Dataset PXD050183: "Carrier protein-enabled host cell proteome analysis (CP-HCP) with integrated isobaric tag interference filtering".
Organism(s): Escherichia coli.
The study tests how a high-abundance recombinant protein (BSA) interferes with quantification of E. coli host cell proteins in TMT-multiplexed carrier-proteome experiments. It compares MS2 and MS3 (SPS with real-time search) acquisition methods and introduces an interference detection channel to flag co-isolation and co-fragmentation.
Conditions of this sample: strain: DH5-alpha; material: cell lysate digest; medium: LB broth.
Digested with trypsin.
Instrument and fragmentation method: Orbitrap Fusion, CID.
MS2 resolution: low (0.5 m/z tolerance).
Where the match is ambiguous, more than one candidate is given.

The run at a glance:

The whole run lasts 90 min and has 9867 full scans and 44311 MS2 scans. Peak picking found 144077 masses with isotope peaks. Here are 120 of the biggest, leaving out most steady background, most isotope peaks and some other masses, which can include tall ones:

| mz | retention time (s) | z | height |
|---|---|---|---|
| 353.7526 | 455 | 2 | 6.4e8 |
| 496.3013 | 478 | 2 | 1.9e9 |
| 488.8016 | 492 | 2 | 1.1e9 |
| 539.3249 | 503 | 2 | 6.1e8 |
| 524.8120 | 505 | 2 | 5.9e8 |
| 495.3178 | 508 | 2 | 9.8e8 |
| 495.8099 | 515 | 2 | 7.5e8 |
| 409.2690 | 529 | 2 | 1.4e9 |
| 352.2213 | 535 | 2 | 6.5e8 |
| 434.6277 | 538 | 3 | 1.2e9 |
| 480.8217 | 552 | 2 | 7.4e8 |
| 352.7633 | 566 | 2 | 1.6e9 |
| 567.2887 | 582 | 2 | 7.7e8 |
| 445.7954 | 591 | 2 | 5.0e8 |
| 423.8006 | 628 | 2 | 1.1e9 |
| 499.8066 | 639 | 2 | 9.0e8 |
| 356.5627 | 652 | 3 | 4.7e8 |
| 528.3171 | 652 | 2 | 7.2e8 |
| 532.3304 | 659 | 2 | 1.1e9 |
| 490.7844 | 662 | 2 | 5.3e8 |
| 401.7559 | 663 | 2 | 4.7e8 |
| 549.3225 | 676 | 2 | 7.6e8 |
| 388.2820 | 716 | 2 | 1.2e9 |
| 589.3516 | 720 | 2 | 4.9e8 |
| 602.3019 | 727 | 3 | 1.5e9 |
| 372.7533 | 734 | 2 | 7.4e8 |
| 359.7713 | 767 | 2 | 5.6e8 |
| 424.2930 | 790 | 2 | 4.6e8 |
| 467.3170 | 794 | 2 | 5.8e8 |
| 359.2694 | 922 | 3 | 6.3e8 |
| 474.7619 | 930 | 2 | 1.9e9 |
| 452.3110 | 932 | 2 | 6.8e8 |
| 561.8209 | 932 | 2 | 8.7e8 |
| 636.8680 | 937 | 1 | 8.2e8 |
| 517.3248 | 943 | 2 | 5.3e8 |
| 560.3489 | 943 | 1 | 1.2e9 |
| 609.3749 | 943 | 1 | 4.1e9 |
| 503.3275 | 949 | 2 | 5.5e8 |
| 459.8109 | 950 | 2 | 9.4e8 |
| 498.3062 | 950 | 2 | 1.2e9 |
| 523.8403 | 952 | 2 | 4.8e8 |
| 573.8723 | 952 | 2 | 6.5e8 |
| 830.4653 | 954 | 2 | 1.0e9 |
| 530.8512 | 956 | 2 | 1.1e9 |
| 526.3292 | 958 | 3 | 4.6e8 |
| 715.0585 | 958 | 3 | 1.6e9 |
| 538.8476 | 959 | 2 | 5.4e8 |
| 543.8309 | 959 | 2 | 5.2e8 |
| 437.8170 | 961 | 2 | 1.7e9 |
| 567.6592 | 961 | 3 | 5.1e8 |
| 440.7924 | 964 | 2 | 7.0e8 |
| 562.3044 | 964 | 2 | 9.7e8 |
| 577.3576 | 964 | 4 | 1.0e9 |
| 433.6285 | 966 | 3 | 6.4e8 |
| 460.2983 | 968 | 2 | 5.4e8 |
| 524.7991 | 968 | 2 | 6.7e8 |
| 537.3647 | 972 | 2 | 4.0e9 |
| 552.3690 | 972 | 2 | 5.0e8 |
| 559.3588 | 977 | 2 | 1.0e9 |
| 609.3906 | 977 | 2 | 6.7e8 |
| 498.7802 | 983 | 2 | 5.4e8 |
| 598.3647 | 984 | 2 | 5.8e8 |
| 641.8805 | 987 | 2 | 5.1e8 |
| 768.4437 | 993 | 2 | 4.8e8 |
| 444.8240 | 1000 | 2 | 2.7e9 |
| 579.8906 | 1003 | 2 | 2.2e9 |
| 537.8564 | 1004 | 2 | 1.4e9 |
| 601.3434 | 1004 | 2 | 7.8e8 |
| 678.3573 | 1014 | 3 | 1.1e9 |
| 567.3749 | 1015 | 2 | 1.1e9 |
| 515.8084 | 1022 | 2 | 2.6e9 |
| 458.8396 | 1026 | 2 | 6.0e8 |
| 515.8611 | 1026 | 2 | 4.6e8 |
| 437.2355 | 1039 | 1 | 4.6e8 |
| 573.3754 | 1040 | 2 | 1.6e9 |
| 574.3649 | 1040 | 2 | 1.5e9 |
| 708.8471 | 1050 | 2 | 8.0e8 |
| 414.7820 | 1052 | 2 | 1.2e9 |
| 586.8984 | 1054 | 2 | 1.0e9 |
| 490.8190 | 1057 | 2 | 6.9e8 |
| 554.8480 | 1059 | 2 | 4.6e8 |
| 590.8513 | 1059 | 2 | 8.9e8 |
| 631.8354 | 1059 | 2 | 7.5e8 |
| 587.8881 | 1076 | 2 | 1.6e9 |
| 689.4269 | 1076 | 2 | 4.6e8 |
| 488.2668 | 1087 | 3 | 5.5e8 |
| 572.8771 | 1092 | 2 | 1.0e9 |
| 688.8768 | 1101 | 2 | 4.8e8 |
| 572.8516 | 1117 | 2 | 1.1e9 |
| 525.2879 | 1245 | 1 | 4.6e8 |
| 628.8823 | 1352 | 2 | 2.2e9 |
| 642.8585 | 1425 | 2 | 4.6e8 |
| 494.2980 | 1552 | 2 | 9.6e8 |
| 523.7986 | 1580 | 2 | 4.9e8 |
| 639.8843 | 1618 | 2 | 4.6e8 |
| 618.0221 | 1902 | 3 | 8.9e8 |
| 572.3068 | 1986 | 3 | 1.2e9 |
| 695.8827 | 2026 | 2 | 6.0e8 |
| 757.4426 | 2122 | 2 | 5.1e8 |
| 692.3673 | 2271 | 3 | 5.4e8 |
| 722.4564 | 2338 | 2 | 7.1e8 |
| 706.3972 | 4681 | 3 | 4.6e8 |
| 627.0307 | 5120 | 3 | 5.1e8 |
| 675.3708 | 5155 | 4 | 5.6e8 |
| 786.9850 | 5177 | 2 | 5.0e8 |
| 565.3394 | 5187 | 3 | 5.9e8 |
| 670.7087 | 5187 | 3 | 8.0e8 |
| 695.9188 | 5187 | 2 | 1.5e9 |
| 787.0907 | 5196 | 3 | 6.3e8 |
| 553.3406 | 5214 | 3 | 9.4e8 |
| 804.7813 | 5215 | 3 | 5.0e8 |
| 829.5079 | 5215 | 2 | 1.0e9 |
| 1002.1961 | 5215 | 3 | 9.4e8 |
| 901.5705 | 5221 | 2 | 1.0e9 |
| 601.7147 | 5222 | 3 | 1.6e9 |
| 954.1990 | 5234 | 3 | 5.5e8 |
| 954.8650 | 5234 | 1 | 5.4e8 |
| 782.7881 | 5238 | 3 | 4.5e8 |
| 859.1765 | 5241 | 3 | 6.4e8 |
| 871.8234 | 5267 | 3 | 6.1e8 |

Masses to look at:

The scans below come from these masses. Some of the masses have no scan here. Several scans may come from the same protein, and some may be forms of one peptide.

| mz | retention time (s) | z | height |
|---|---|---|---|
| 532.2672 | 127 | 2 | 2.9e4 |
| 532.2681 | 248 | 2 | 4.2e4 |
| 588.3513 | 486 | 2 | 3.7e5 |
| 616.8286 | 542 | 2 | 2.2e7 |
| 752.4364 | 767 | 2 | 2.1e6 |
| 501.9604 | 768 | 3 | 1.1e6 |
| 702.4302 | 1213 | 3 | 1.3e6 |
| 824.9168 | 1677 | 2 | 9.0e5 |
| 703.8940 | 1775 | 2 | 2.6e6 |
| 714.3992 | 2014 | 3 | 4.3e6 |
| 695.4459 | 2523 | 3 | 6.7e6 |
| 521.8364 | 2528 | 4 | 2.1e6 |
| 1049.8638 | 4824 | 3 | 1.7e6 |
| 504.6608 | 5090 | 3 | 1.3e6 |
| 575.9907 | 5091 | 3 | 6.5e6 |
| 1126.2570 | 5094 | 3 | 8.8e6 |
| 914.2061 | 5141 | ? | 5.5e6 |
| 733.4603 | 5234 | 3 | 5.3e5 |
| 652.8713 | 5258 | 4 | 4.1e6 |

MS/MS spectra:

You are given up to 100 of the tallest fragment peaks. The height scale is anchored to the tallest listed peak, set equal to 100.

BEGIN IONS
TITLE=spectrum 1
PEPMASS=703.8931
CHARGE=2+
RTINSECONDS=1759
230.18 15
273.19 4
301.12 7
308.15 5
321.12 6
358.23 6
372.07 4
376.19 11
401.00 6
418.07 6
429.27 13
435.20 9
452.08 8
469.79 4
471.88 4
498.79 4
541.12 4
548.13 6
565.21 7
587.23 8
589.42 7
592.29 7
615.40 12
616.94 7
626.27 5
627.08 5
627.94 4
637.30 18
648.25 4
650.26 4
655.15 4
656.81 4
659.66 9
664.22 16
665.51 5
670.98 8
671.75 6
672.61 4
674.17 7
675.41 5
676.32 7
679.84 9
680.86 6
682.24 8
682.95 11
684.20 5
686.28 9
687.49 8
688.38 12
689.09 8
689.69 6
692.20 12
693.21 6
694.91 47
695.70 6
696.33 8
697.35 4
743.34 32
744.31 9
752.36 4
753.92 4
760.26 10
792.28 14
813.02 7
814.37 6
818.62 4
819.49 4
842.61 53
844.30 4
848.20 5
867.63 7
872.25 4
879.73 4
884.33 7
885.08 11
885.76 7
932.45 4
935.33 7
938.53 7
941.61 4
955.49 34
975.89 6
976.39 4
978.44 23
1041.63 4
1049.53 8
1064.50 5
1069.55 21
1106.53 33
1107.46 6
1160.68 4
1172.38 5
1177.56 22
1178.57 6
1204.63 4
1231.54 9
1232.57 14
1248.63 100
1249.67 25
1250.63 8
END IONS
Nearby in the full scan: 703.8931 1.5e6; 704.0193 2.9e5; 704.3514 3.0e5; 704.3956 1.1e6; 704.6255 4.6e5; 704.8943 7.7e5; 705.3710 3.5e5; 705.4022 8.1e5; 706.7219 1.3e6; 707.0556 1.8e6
Peak assignments: 273.19 is a1, 301.12 is b1, 321.12 is y2-NH3, 358.23 is b2, 429.27 is b3, 435.20 is y3-NH3, 452.08 is y3, 565.21 is y4, 587.23 is a4, 615.40 is b4, 664.22 is y5, 694.91 is p-H2O++, 743.34 is b5, 744.31 is b5 iso1, 792.28 is y6, 814.37 is a6, 842.61 is b6, 938.53 is b7-NH3, 955.49 is b7, 978.44 is y7, 1049.53 is y8, 1069.55 is b8, 1106.53 is y9, 1107.46 is y9 iso1, 1204.63 is a9, 1232.57 is b9
Peptide call: (+229.16)-AGAWQVINYR
ID confidence: 0.99
Other contenders: n/a

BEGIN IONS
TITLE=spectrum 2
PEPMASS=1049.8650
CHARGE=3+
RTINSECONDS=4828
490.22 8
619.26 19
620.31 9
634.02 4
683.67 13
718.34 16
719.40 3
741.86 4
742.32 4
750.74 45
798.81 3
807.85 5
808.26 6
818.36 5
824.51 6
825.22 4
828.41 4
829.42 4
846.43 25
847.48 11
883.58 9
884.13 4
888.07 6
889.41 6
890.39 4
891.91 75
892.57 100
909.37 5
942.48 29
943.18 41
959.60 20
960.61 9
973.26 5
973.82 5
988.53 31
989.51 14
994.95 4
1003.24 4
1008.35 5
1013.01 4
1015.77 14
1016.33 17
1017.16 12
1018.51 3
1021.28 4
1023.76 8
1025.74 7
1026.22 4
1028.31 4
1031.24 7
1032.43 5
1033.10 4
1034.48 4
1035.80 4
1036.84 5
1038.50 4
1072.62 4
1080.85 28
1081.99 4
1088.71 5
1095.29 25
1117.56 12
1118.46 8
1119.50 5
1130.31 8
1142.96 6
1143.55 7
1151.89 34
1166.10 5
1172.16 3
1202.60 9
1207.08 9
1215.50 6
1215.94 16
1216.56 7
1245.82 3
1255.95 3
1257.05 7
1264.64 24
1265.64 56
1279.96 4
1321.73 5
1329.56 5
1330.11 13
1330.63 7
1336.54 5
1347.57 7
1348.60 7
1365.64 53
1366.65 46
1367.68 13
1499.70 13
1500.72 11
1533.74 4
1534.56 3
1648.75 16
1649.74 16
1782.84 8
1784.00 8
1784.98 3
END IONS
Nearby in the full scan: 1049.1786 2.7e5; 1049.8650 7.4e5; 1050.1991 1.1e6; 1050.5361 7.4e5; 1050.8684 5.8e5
Peak assignments: 490.22 is y2, 619.26 is y3, 620.31 is y3 iso1, 683.67 is b13++, 718.34 is y4, 719.40 is y4 iso1, 750.74 is y11++, 807.85 is y12++, 818.36 is b8, 828.41 is y5-H2O, 829.42 is y5-NH3, 846.43 is y5, 847.48 is y5 iso1, 889.41 is b9, 891.91 is y14++, 942.48 is y15++ or y6-NH3, 959.60 is y6, 960.61 is y6 iso1, 988.53 is b10, 989.51 is b10 iso1, 1016.33 is y16++, 1080.85 is y17++, 1088.71 is y7, 1095.29 is b21++, 1117.56 is b11, 1118.46 is b11 iso1, 1130.31 is y18++, 1151.89 is b22++, 1202.60 is y8, 1215.94 is b23++, 1264.64 is b12, 1330.11 is b25++, 1348.60 is b13-NH3, 1365.64 is b13, 1366.65 is b13 iso1, 1499.70 is y11, 1500.72 is y11 iso1, 1533.74 is b15, 1534.56 is b15 iso1, 1648.75 is b16, 1649.74 is b16 iso1, 1782.84 is y14, 1784.00 is y14 iso1
Peptide call: HGGPEVLQAVEFTPADPAENEIQVENK(+229.16)
ID confidence: 0.99
Other contenders: n/a

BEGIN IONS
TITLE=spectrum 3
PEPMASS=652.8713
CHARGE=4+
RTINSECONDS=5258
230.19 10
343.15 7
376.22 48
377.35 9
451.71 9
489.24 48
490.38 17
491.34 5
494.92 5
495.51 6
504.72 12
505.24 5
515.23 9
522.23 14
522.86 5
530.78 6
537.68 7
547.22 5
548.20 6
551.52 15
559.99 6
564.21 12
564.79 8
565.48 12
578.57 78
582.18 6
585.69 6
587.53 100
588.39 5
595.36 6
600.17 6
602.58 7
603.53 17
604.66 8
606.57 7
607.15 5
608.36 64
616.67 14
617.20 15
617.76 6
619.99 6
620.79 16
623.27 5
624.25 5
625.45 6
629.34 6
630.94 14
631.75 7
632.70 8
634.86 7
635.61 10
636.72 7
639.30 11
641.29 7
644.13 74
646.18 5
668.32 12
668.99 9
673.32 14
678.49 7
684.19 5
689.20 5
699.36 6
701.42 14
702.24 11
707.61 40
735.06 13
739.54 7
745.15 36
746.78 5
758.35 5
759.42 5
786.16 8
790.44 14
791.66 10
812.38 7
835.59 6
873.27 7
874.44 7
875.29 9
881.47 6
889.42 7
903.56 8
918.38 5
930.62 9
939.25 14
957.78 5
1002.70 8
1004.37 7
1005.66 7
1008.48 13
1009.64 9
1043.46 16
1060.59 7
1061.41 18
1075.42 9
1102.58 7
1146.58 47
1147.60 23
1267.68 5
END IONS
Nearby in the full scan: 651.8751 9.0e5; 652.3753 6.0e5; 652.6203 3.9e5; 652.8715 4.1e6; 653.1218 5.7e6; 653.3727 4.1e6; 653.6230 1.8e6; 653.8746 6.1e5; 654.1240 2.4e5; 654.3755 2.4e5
Peak assignments: 376.22 is y1, 377.35 is y1 iso1, 489.24 is y2, 490.38 is y2 iso1, 632.70 is y10++, 673.32 is b10++, 790.44 is b12++, 903.56 is b14++, 939.25 is b15++, 1061.41 is y18++
Peptide call: (+229.16)-EELTEASNELFSLIASGVIK(+229.16)
ID confidence: 0.90
Other contenders: n/a

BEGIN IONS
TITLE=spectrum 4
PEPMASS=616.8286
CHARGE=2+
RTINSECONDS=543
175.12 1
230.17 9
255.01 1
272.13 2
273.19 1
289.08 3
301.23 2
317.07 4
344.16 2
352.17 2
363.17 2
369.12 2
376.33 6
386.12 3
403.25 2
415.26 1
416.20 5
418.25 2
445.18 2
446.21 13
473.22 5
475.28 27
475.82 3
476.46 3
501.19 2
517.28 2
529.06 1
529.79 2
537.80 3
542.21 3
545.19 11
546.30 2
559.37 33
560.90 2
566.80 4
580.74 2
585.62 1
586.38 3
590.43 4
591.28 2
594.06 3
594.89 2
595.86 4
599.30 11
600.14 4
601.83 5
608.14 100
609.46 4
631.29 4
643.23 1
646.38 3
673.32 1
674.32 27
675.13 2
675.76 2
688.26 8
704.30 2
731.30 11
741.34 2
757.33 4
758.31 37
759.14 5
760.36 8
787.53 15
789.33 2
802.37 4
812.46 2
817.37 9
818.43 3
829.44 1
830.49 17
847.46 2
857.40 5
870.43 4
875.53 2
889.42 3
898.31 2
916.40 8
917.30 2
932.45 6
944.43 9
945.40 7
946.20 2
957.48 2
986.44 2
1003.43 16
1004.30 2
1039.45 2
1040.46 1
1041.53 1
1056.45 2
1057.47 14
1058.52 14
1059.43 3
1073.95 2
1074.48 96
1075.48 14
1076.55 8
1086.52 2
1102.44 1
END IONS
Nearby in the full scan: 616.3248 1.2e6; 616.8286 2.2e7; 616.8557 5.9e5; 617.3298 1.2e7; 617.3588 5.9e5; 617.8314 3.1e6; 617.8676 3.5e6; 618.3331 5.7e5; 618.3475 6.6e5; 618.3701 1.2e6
Peak assignments: 272.13 is y2-NH3, 317.07 is b1, 386.12 is y3-NH3, 446.21 is b2, 542.21 is y5-NH3, 545.19 is b3, 546.30 is b3 iso1, 559.37 is y5, 608.14 is p-H2O++, 674.32 is b4, 675.13 is b4 iso1, 688.26 is y6, 731.30 is b5, 787.53 is y7, 830.49 is b6, 916.40 is y8, 917.30 is y8 iso1, 944.43 is b7, 1058.52 is b8, 1059.43 is b8 iso1
Peptide call: (+229.16)-SEVEGVNNR
ID confidence: 0.99
Other contenders: n/a

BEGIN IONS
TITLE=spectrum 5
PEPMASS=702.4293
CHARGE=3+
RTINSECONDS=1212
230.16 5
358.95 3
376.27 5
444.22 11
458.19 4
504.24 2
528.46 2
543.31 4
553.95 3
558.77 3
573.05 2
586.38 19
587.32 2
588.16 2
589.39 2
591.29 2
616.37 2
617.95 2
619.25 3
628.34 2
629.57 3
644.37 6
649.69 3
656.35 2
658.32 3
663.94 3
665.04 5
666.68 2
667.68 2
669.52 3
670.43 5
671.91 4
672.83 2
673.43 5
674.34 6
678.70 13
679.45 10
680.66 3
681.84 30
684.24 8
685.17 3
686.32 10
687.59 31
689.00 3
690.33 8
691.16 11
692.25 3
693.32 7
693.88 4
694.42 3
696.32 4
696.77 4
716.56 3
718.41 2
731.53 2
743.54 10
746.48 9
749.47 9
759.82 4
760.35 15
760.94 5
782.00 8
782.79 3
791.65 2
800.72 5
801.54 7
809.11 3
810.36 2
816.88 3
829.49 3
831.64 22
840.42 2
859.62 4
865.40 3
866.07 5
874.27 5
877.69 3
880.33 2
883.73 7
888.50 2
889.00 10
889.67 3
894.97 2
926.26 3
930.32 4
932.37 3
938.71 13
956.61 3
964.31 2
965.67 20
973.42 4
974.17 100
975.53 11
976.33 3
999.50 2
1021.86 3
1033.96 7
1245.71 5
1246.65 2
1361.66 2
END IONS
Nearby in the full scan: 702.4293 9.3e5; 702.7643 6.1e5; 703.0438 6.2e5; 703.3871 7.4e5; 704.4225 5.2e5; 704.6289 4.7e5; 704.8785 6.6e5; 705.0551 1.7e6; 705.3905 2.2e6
Peak assignments: 376.27 is y1, 444.22 is b2, 543.31 is b3, 586.38 is y3, 587.32 is y3 iso1, 617.95 is y6++, 678.70 is b8++, 681.84 is y7++, 743.54 is b5, 746.48 is y8++, 749.47 is y4, 760.35 is b9++, 782.00 is y9++, 831.64 is y10++, 889.00 is y11++, 999.50 is b7
Peptide call: (+229.16)-VDVAEQQK(+229.16)YPLK(+229.16)
ID confidence: 0.99
Other contenders: n/a

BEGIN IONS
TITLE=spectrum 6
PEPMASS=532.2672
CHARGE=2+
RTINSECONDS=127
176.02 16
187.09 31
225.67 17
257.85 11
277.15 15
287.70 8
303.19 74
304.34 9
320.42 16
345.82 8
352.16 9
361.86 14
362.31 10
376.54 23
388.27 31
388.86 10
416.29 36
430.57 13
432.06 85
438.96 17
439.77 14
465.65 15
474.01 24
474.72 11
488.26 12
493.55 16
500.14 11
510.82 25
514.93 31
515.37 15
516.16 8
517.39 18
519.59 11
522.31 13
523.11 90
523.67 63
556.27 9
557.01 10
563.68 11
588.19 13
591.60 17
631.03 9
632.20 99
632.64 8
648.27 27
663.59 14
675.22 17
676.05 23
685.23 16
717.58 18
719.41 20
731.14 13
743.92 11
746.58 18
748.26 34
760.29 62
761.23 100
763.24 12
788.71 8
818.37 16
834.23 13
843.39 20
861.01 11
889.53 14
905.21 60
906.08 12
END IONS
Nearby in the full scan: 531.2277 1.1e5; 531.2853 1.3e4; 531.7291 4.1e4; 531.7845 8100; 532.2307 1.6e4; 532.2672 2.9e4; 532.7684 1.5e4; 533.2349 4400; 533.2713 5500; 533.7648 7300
Peak assignments: 303.19 is y2, 388.27 is a2, 416.29 is b2, 432.06 is y3, 517.39 is b3, 523.11 is p-H2O++, 632.20 is b4, 648.27 is y5, 719.41 is y6, 761.23 is b5, 889.53 is b6
Peptide call: (+229.16)-DATDEQR
ID confidence: 0.90
Other contenders: n/a

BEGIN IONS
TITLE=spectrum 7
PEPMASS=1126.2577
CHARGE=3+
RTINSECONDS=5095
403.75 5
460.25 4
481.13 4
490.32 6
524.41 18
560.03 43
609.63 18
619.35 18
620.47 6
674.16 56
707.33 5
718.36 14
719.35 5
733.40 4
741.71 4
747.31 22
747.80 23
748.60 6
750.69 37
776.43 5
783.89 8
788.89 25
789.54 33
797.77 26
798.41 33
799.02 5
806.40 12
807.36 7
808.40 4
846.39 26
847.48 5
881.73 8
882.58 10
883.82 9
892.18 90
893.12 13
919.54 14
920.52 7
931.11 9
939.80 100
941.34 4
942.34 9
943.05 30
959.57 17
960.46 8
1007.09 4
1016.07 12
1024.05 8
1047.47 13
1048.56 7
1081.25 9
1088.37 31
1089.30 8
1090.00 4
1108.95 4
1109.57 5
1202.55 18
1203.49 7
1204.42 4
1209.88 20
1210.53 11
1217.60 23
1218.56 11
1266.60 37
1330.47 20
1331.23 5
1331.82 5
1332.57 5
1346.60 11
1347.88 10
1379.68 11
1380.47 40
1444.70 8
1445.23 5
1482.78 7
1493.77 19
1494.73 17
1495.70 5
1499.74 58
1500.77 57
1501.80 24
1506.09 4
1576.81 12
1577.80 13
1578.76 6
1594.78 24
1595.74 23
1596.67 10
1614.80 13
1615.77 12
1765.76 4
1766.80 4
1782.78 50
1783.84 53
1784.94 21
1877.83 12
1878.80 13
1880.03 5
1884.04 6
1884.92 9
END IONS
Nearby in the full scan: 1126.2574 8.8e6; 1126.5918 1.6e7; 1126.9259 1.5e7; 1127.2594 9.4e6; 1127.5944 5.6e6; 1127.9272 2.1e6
Relative to scan 2, this peptide measures about 229.18 Da heavier. The peaks in common include that scan's y4, y5, y6, y8, y11, y14, y14++ and y16++. Moved by the same mass: scan 2's b8 to 1047.47, b10 to 1217.60, b11 to 1346.60, b12 to 1493.77, b13 to 1594.78.
Peak assignments: 403.75 is b6++, 460.25 is b7++, 481.13 is b3, 490.32 is y2, 524.41 is b8++, 560.03 is b9++, 619.35 is y3, 620.47 is y3 iso1, 674.16 is b11++, 707.33 is b5, 718.36 is y4, 719.35 is y4 iso1, 747.80 is b12++, 788.89 is b13-H2O++, 798.41 is b13++, 806.40 is b6, 807.36 is b6 iso1, 846.39 is y5, 847.48 is y5 iso1, 892.18 is y14++, 919.54 is b7, 920.52 is b7 iso1, 939.80 is b16++, 942.34 is y15++, 959.57 is y6, 960.46 is y6 iso1, 1007.09 is y16-H2O++, 1016.07 is y16++, 1047.47 is b8, 1048.56 is b8 iso1, 1088.37 is b19++ or y7, 1202.55 is y8, 1203.49 is y8 iso1, 1209.88 is b21++, 1217.60 is b10, 1218.56 is b10 iso1, 1266.60 is b22++, 1330.47 is b23++, 1346.60 is b11, 1379.68 is b24++, 1444.70 is b25++, 1482.78 is y11-NH3, 1493.77 is b12, 1494.73 is b12 iso1, 1499.74 is y11, 1500.77 is y11 iso1, 1594.78 is b13, 1595.74 is b13 iso1, 1614.80 is y12, 1615.77 is y12 iso1, 1765.76 is y14-NH3, 1766.80 is y14-NH3 iso1, 1782.78 is y14, 1783.84 is y14 iso1, 1877.83 is b16, 1878.80 is b16 iso1
Peptide call: (+229.16)-HGGPEVLQAVEFTPADPAENEIQVENK(+229.16)
ID confidence: 0.99
Other contenders: n/a

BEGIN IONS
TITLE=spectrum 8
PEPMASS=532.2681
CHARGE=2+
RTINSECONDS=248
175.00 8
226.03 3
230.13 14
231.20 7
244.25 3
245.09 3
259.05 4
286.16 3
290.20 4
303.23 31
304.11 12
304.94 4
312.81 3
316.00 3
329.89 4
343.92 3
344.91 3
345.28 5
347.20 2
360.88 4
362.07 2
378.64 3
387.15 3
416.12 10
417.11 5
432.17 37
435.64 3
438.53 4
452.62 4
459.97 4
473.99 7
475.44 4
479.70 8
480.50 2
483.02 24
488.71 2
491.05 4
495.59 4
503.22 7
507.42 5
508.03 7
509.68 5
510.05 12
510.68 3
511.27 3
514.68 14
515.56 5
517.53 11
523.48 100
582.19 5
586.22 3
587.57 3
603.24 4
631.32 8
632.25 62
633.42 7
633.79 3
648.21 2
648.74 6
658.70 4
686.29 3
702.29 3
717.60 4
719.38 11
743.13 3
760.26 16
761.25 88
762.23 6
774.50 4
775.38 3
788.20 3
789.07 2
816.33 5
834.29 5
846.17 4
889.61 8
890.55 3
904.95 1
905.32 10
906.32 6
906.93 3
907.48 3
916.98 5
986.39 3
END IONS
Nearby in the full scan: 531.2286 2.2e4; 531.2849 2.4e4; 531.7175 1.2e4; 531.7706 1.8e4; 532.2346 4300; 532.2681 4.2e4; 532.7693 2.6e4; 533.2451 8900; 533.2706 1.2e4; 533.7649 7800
The same precursor as scan 6, but 2 min later. Recurring here: scan 6's b2, b3, b4, b5, y2, y3, y5 and y6.
Peak assignments: 175.00 is y1, 286.16 is y2-NH3, 303.23 is y2, 345.28 is b1, 416.12 is b2, 432.17 is y3, 517.53 is b3, 523.48 is p-H2O++, 632.25 is b4, 633.42 is b4 iso1, 648.21 is y5, 702.29 is y6-NH3, 719.38 is y6, 761.25 is b5, 762.23 is b5 iso1
Peptide call: (+229.16)-DATDEQR
ID confidence: 0.95
Other contenders: n/a

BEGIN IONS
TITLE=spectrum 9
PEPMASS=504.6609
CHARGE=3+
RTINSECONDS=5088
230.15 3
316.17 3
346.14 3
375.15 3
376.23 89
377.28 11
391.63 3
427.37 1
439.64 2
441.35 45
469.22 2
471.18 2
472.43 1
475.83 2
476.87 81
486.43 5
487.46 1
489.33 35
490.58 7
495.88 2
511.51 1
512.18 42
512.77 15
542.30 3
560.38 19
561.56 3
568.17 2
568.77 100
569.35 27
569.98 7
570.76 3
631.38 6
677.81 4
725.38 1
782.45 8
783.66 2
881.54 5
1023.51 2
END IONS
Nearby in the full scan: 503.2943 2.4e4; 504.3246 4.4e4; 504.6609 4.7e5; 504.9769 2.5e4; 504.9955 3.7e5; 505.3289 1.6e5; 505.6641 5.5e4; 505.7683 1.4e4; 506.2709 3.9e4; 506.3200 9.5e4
Peak assignments: 316.17 is y4++, 376.23 is y1, 377.28 is y1 iso1, 391.63 is b6++, 441.35 is b7++, 476.87 is b8++, 489.33 is y2, 512.18 is b9++, 542.30 is y3-H2O, 560.38 is y3, 561.56 is y3 iso1, 568.77 is b10++, 631.38 is y4, 725.38 is b5, 782.45 is b6, 881.54 is b7, 1023.51 is b9
Peptide call: (+229.16)-PDIVAGVAALK(+229.16)
ID confidence: 0.99
Other contenders: n/a

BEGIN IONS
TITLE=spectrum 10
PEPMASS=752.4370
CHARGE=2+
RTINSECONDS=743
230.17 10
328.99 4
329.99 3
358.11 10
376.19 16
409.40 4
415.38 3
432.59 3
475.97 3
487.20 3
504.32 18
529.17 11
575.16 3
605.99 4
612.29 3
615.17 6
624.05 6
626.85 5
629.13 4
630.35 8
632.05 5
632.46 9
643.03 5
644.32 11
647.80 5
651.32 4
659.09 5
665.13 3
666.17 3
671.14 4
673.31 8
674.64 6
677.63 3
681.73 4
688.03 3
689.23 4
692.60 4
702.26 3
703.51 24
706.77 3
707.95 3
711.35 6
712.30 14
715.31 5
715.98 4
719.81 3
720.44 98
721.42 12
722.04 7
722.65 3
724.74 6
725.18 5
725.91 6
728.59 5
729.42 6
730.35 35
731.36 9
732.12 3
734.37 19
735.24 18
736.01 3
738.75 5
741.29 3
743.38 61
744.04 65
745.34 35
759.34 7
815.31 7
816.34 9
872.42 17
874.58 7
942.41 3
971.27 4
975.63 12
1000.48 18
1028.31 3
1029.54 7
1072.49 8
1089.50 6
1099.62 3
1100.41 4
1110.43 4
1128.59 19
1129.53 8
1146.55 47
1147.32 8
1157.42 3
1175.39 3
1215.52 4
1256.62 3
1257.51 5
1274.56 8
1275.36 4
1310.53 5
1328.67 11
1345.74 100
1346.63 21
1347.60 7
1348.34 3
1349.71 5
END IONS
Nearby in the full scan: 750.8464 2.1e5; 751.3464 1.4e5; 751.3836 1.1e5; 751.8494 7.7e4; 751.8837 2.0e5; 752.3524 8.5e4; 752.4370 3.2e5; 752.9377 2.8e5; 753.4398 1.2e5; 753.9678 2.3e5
Peak assignments: 358.11 is b1, 376.19 is y1, 415.38 is b2, 504.32 is y2, 529.17 is b3, 612.29 is b4-H2O, 630.35 is b4, 632.46 is y3, 741.29 is b5-H2O, 743.38 is p-H2O++, 745.34 is y4, 759.34 is b5, 872.42 is b6, 874.58 is y5, 975.63 is y6, 1000.48 is b7, 1072.49 is y7-NH3, 1089.50 is y7, 1110.43 is b8-H2O, 1128.59 is b8, 1146.55 is y8
Peptide call: (+229.16)-QGNTELQQK(+229.16)
ID confidence: 0.99
Other contenders: n/a

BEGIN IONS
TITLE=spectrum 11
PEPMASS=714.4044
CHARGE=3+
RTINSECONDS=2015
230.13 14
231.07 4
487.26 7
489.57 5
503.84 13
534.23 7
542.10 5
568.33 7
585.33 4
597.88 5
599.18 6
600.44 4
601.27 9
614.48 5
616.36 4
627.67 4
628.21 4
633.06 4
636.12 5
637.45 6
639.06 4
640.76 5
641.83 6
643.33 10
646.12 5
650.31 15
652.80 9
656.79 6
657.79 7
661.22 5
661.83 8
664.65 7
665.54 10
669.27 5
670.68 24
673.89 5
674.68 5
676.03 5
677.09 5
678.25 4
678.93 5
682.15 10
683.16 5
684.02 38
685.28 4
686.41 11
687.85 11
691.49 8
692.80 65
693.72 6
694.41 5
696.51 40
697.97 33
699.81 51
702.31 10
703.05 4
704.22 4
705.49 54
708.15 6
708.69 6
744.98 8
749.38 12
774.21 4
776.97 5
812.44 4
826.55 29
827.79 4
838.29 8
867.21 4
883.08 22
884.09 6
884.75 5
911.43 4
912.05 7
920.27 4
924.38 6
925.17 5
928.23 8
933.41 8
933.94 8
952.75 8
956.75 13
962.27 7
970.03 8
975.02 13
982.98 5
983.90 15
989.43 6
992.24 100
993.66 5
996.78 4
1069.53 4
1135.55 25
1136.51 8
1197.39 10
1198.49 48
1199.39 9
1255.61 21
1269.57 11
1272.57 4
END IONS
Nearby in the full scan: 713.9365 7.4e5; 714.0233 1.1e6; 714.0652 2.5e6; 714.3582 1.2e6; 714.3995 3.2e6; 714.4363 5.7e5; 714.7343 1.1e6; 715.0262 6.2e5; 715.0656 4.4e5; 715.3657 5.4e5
Peak assignments: 487.26 is b3, 503.84 is b7++, 568.33 is y10++, 643.33 is b10-H2O++, 650.31 is b4, 652.80 is b10++, 687.85 is y12-H2O++, 696.51 is y12++, 744.98 is b12++, 749.38 is b5, 826.55 is b13++, 838.29 is y7, 883.08 is b14++, 975.02 is b16-H2O++, 983.90 is b16++, 1135.55 is y10, 1136.51 is y10 iso1
Peptide call: (+229.16)-GSLYVTRPSLQGYITTR
ID confidence: 0.99
Other contenders: n/a

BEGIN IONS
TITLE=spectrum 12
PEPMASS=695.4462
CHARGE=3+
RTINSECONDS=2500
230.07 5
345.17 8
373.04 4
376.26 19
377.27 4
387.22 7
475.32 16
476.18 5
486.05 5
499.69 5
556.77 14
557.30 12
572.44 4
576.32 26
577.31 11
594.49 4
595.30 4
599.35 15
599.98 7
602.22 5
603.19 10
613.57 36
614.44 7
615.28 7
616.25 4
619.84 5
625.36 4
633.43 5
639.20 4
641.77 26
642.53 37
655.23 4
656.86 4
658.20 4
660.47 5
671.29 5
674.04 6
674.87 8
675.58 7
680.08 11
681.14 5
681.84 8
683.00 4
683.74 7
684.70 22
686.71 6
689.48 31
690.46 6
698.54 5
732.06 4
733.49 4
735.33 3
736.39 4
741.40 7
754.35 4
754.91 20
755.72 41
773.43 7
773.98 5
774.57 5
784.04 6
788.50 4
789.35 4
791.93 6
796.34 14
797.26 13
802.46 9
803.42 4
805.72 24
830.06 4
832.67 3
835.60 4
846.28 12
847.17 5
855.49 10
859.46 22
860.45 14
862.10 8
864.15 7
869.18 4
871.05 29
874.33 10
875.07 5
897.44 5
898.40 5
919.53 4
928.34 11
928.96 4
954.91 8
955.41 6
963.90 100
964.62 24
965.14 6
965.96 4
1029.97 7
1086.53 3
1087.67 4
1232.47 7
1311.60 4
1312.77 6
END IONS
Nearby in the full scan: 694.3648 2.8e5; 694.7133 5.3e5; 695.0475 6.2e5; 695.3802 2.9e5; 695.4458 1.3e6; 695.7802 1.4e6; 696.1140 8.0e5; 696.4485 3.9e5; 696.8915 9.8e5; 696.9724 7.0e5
Peak assignments: 345.17 is b1, 376.26 is y1, 377.27 is y1 iso1, 475.32 is y2, 476.18 is y2 iso1, 556.77 is b7++, 576.32 is y3, 577.31 is y3 iso1, 599.35 is y10-NH3++ or y10-H2O++, 613.57 is b8++, 641.77 is b9++, 689.48 is y4, 690.46 is y4 iso1, 698.54 is b10++, 754.91 is b11++, 773.43 is b3, 802.46 is y5, 803.42 is y5 iso1, 805.72 is b12++, 846.28 is b13-H2O++, 855.49 is b13++, 859.46 is y6, 860.45 is y6 iso1, 871.05 is y13++
Peptide call: (+229.16)-DAK(+229.16)PQGGIGLLTVK(+229.16)
ID confidence: 0.99
Other contenders: n/a

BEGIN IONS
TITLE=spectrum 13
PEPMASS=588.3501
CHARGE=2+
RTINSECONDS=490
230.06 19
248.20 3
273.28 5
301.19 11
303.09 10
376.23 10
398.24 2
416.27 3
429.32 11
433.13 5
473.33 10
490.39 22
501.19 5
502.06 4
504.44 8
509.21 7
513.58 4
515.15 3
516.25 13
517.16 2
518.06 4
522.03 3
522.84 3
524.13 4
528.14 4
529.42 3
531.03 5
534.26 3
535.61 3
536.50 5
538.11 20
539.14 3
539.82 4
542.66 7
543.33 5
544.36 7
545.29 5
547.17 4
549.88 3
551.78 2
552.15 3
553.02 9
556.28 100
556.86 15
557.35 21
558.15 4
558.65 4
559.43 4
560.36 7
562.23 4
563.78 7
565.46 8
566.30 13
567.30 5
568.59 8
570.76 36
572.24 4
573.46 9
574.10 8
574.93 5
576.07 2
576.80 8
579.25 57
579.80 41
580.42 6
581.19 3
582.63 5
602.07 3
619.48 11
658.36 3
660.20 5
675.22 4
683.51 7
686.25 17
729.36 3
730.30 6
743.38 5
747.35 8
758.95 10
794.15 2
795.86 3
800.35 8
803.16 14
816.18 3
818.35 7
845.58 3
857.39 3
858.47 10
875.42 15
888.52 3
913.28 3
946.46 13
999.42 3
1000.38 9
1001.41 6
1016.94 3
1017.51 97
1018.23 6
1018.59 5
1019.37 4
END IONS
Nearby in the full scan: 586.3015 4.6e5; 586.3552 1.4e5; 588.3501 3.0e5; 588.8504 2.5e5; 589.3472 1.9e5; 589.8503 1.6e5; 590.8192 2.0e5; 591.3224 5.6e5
Peak assignments: 273.28 is a1, 301.19 is b1, 376.23 is y1, 416.27 is y2-NH3, 429.32 is b2, 433.13 is y2, 473.33 is y3-NH3, 490.39 is y3, 579.25 is p-H2O++, 619.48 is y4, 686.25 is b4, 729.36 is y5-H2O, 743.38 is b5, 747.35 is y5, 800.35 is b6, 858.47 is y6-NH3, 875.42 is y6
Peptide call: (+229.16)-AQQEGGK(+229.16)
ID confidence: 0.99
Other contenders: n/a

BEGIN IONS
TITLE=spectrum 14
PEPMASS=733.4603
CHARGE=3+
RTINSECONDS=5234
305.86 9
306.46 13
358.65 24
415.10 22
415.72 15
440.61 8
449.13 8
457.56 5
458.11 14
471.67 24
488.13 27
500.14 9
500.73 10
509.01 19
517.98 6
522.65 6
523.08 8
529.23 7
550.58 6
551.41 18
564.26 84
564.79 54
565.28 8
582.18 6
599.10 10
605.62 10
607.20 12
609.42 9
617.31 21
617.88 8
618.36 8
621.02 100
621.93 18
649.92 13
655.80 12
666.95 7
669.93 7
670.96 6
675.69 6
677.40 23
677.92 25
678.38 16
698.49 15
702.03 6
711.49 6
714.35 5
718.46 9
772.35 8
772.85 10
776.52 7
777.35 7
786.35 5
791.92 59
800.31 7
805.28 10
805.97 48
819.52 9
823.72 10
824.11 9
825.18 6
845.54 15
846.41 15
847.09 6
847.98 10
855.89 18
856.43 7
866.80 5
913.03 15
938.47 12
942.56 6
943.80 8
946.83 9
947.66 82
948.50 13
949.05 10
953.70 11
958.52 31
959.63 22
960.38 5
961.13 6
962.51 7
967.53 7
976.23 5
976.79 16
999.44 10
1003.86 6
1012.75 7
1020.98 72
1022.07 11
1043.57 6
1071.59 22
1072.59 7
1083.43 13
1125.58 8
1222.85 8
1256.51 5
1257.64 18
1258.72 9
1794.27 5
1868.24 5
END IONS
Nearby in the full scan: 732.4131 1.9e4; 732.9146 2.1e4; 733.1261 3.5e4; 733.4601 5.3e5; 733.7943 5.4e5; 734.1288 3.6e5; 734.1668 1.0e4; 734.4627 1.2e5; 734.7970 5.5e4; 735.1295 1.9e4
Peak assignments: 358.65 is b2++, 415.72 is b3++, 488.13 is y4, 564.26 is b6++, 617.31 is y5, 621.02 is b7++, 677.92 is b8++, 698.49 is b2-H2O, 714.35 is y6-H2O, 791.92 is b10++, 845.54 is y7, 847.09 is b11-H2O++, 855.89 is b11++, 913.03 is b12++, 942.56 is b4, 958.52 is y8, 959.63 is y8 iso1, 999.44 is b5, 1012.75 is b14++, 1071.59 is y9, 1072.59 is y9 iso1, 1222.85 is b7-H2O, 1256.51 is y11
Peptide call: (+229.16)-K(+229.16)ELLGQLLLDEIVTR
ID confidence: 0.99
Other contenders: n/a

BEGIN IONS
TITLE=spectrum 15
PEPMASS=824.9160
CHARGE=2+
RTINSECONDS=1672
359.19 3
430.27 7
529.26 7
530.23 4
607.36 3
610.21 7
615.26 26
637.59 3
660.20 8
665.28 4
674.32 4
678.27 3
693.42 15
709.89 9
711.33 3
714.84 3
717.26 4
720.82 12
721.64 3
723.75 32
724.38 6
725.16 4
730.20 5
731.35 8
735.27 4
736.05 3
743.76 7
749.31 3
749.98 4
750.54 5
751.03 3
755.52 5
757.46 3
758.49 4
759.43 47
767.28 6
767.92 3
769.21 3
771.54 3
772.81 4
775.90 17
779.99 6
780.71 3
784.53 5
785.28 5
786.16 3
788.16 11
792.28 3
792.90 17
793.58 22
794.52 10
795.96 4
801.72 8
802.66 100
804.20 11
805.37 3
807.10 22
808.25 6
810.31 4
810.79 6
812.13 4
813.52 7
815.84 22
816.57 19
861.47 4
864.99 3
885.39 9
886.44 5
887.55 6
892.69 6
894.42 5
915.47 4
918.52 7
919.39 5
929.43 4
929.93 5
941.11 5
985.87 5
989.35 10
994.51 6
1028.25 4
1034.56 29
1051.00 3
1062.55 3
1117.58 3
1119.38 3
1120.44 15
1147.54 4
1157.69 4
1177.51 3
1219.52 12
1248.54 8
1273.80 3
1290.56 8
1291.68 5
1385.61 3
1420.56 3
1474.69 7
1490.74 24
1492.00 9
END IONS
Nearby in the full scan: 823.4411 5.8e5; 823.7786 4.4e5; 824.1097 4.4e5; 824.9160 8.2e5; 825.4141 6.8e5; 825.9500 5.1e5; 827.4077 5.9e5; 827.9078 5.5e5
Peak assignments: 359.19 is b1, 430.27 is b2, 529.26 is b3, 615.26 is y5, 660.20 is b4, 731.35 is b5, 815.84 is p-H2O++, 989.35 is y9, 1034.56 is b8, 1120.44 is y10, 1147.54 is b9, 1219.52 is y11, 1248.54 is b10, 1290.56 is y12, 1291.68 is y12 iso1, 1474.69 is b12
Peptide call: (+229.16)-EAVMAGMDITPER
ID confidence: 0.99
Other contenders: n/a

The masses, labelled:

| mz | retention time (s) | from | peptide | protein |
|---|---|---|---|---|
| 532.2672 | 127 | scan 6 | (+229.16)-DATDEQR | glmU |
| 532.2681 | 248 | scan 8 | (+229.16)-DATDEQR | glmU |
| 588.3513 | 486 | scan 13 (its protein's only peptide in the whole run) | (+229.16)-AQQEGGK(+229.16) | fruA (rests on one peptide) |
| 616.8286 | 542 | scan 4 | (+229.16)-SEVEGVNNR | glmU |
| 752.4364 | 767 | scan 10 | (+229.16)-QGNTELQQK(+229.16) | artI |
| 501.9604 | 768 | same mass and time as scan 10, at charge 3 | (+229.16)-QGNTELQQK(+229.16) | artI |
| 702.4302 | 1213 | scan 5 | (+229.16)-VDVAEQQK(+229.16)YPLK(+229.16) | qorA |
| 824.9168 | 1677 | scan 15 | (+229.16)-EAVMAGMDITPER | artI |
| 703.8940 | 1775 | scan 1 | (+229.16)-AGAWQVINYR | qorA |
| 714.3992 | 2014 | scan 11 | (+229.16)-GSLYVTRPSLQGYITTR | qorA |
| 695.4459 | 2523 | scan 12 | (+229.16)-DAK(+229.16)PQGGIGLLTVK(+229.16) | glmU |
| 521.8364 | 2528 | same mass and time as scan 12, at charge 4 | (+229.16)-DAK(+229.16)PQGGIGLLTVK(+229.16) | glmU |
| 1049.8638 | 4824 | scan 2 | HGGPEVLQAVEFTPADPAENEIQVENK(+229.16) | qorA |
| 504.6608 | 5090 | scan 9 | (+229.16)-PDIVAGVAALK(+229.16) | coaBC |
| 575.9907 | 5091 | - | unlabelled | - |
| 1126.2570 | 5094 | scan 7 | (+229.16)-HGGPEVLQAVEFTPADPAENEIQVENK(+229.16) | qorA |
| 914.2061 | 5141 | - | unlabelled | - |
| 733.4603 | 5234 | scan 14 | (+229.16)-K(+229.16)ELLGQLLLDEIVTR | coaBC |
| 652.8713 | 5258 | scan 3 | (+229.16)-EELTEASNELFSLIASGVIK(+229.16) | qorA |

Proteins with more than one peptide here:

- Scans 1, 2, 3, 5, 7 and 11: 5 peptides of Quinone oxidoreductase 1 (qorA, P28304). These scans cover residues 10-36, 184-193 and 257-305 of its 327 residues.
- Scans 4, 6, 8 and 12: 3 peptides of Bifunctional protein GlmU (glmU, P0ACC8). These scans cover residues 119-132, 157-163 and 221-229 of its 456 residues.
- Scans 9 and 14: 2 peptides of Coenzyme A biosynthesis bifunctional protein CoaBC (coaBC, P0ABQ0). These scans cover residues 308-318 and 385-399 of its 406 residues.
- Scans 10 and 15: 2 peptides of Putative ABC transporter arginine-binding protein 2 (artI, P30859). These scans cover residues 82-94 and 211-219 of its 243 residues.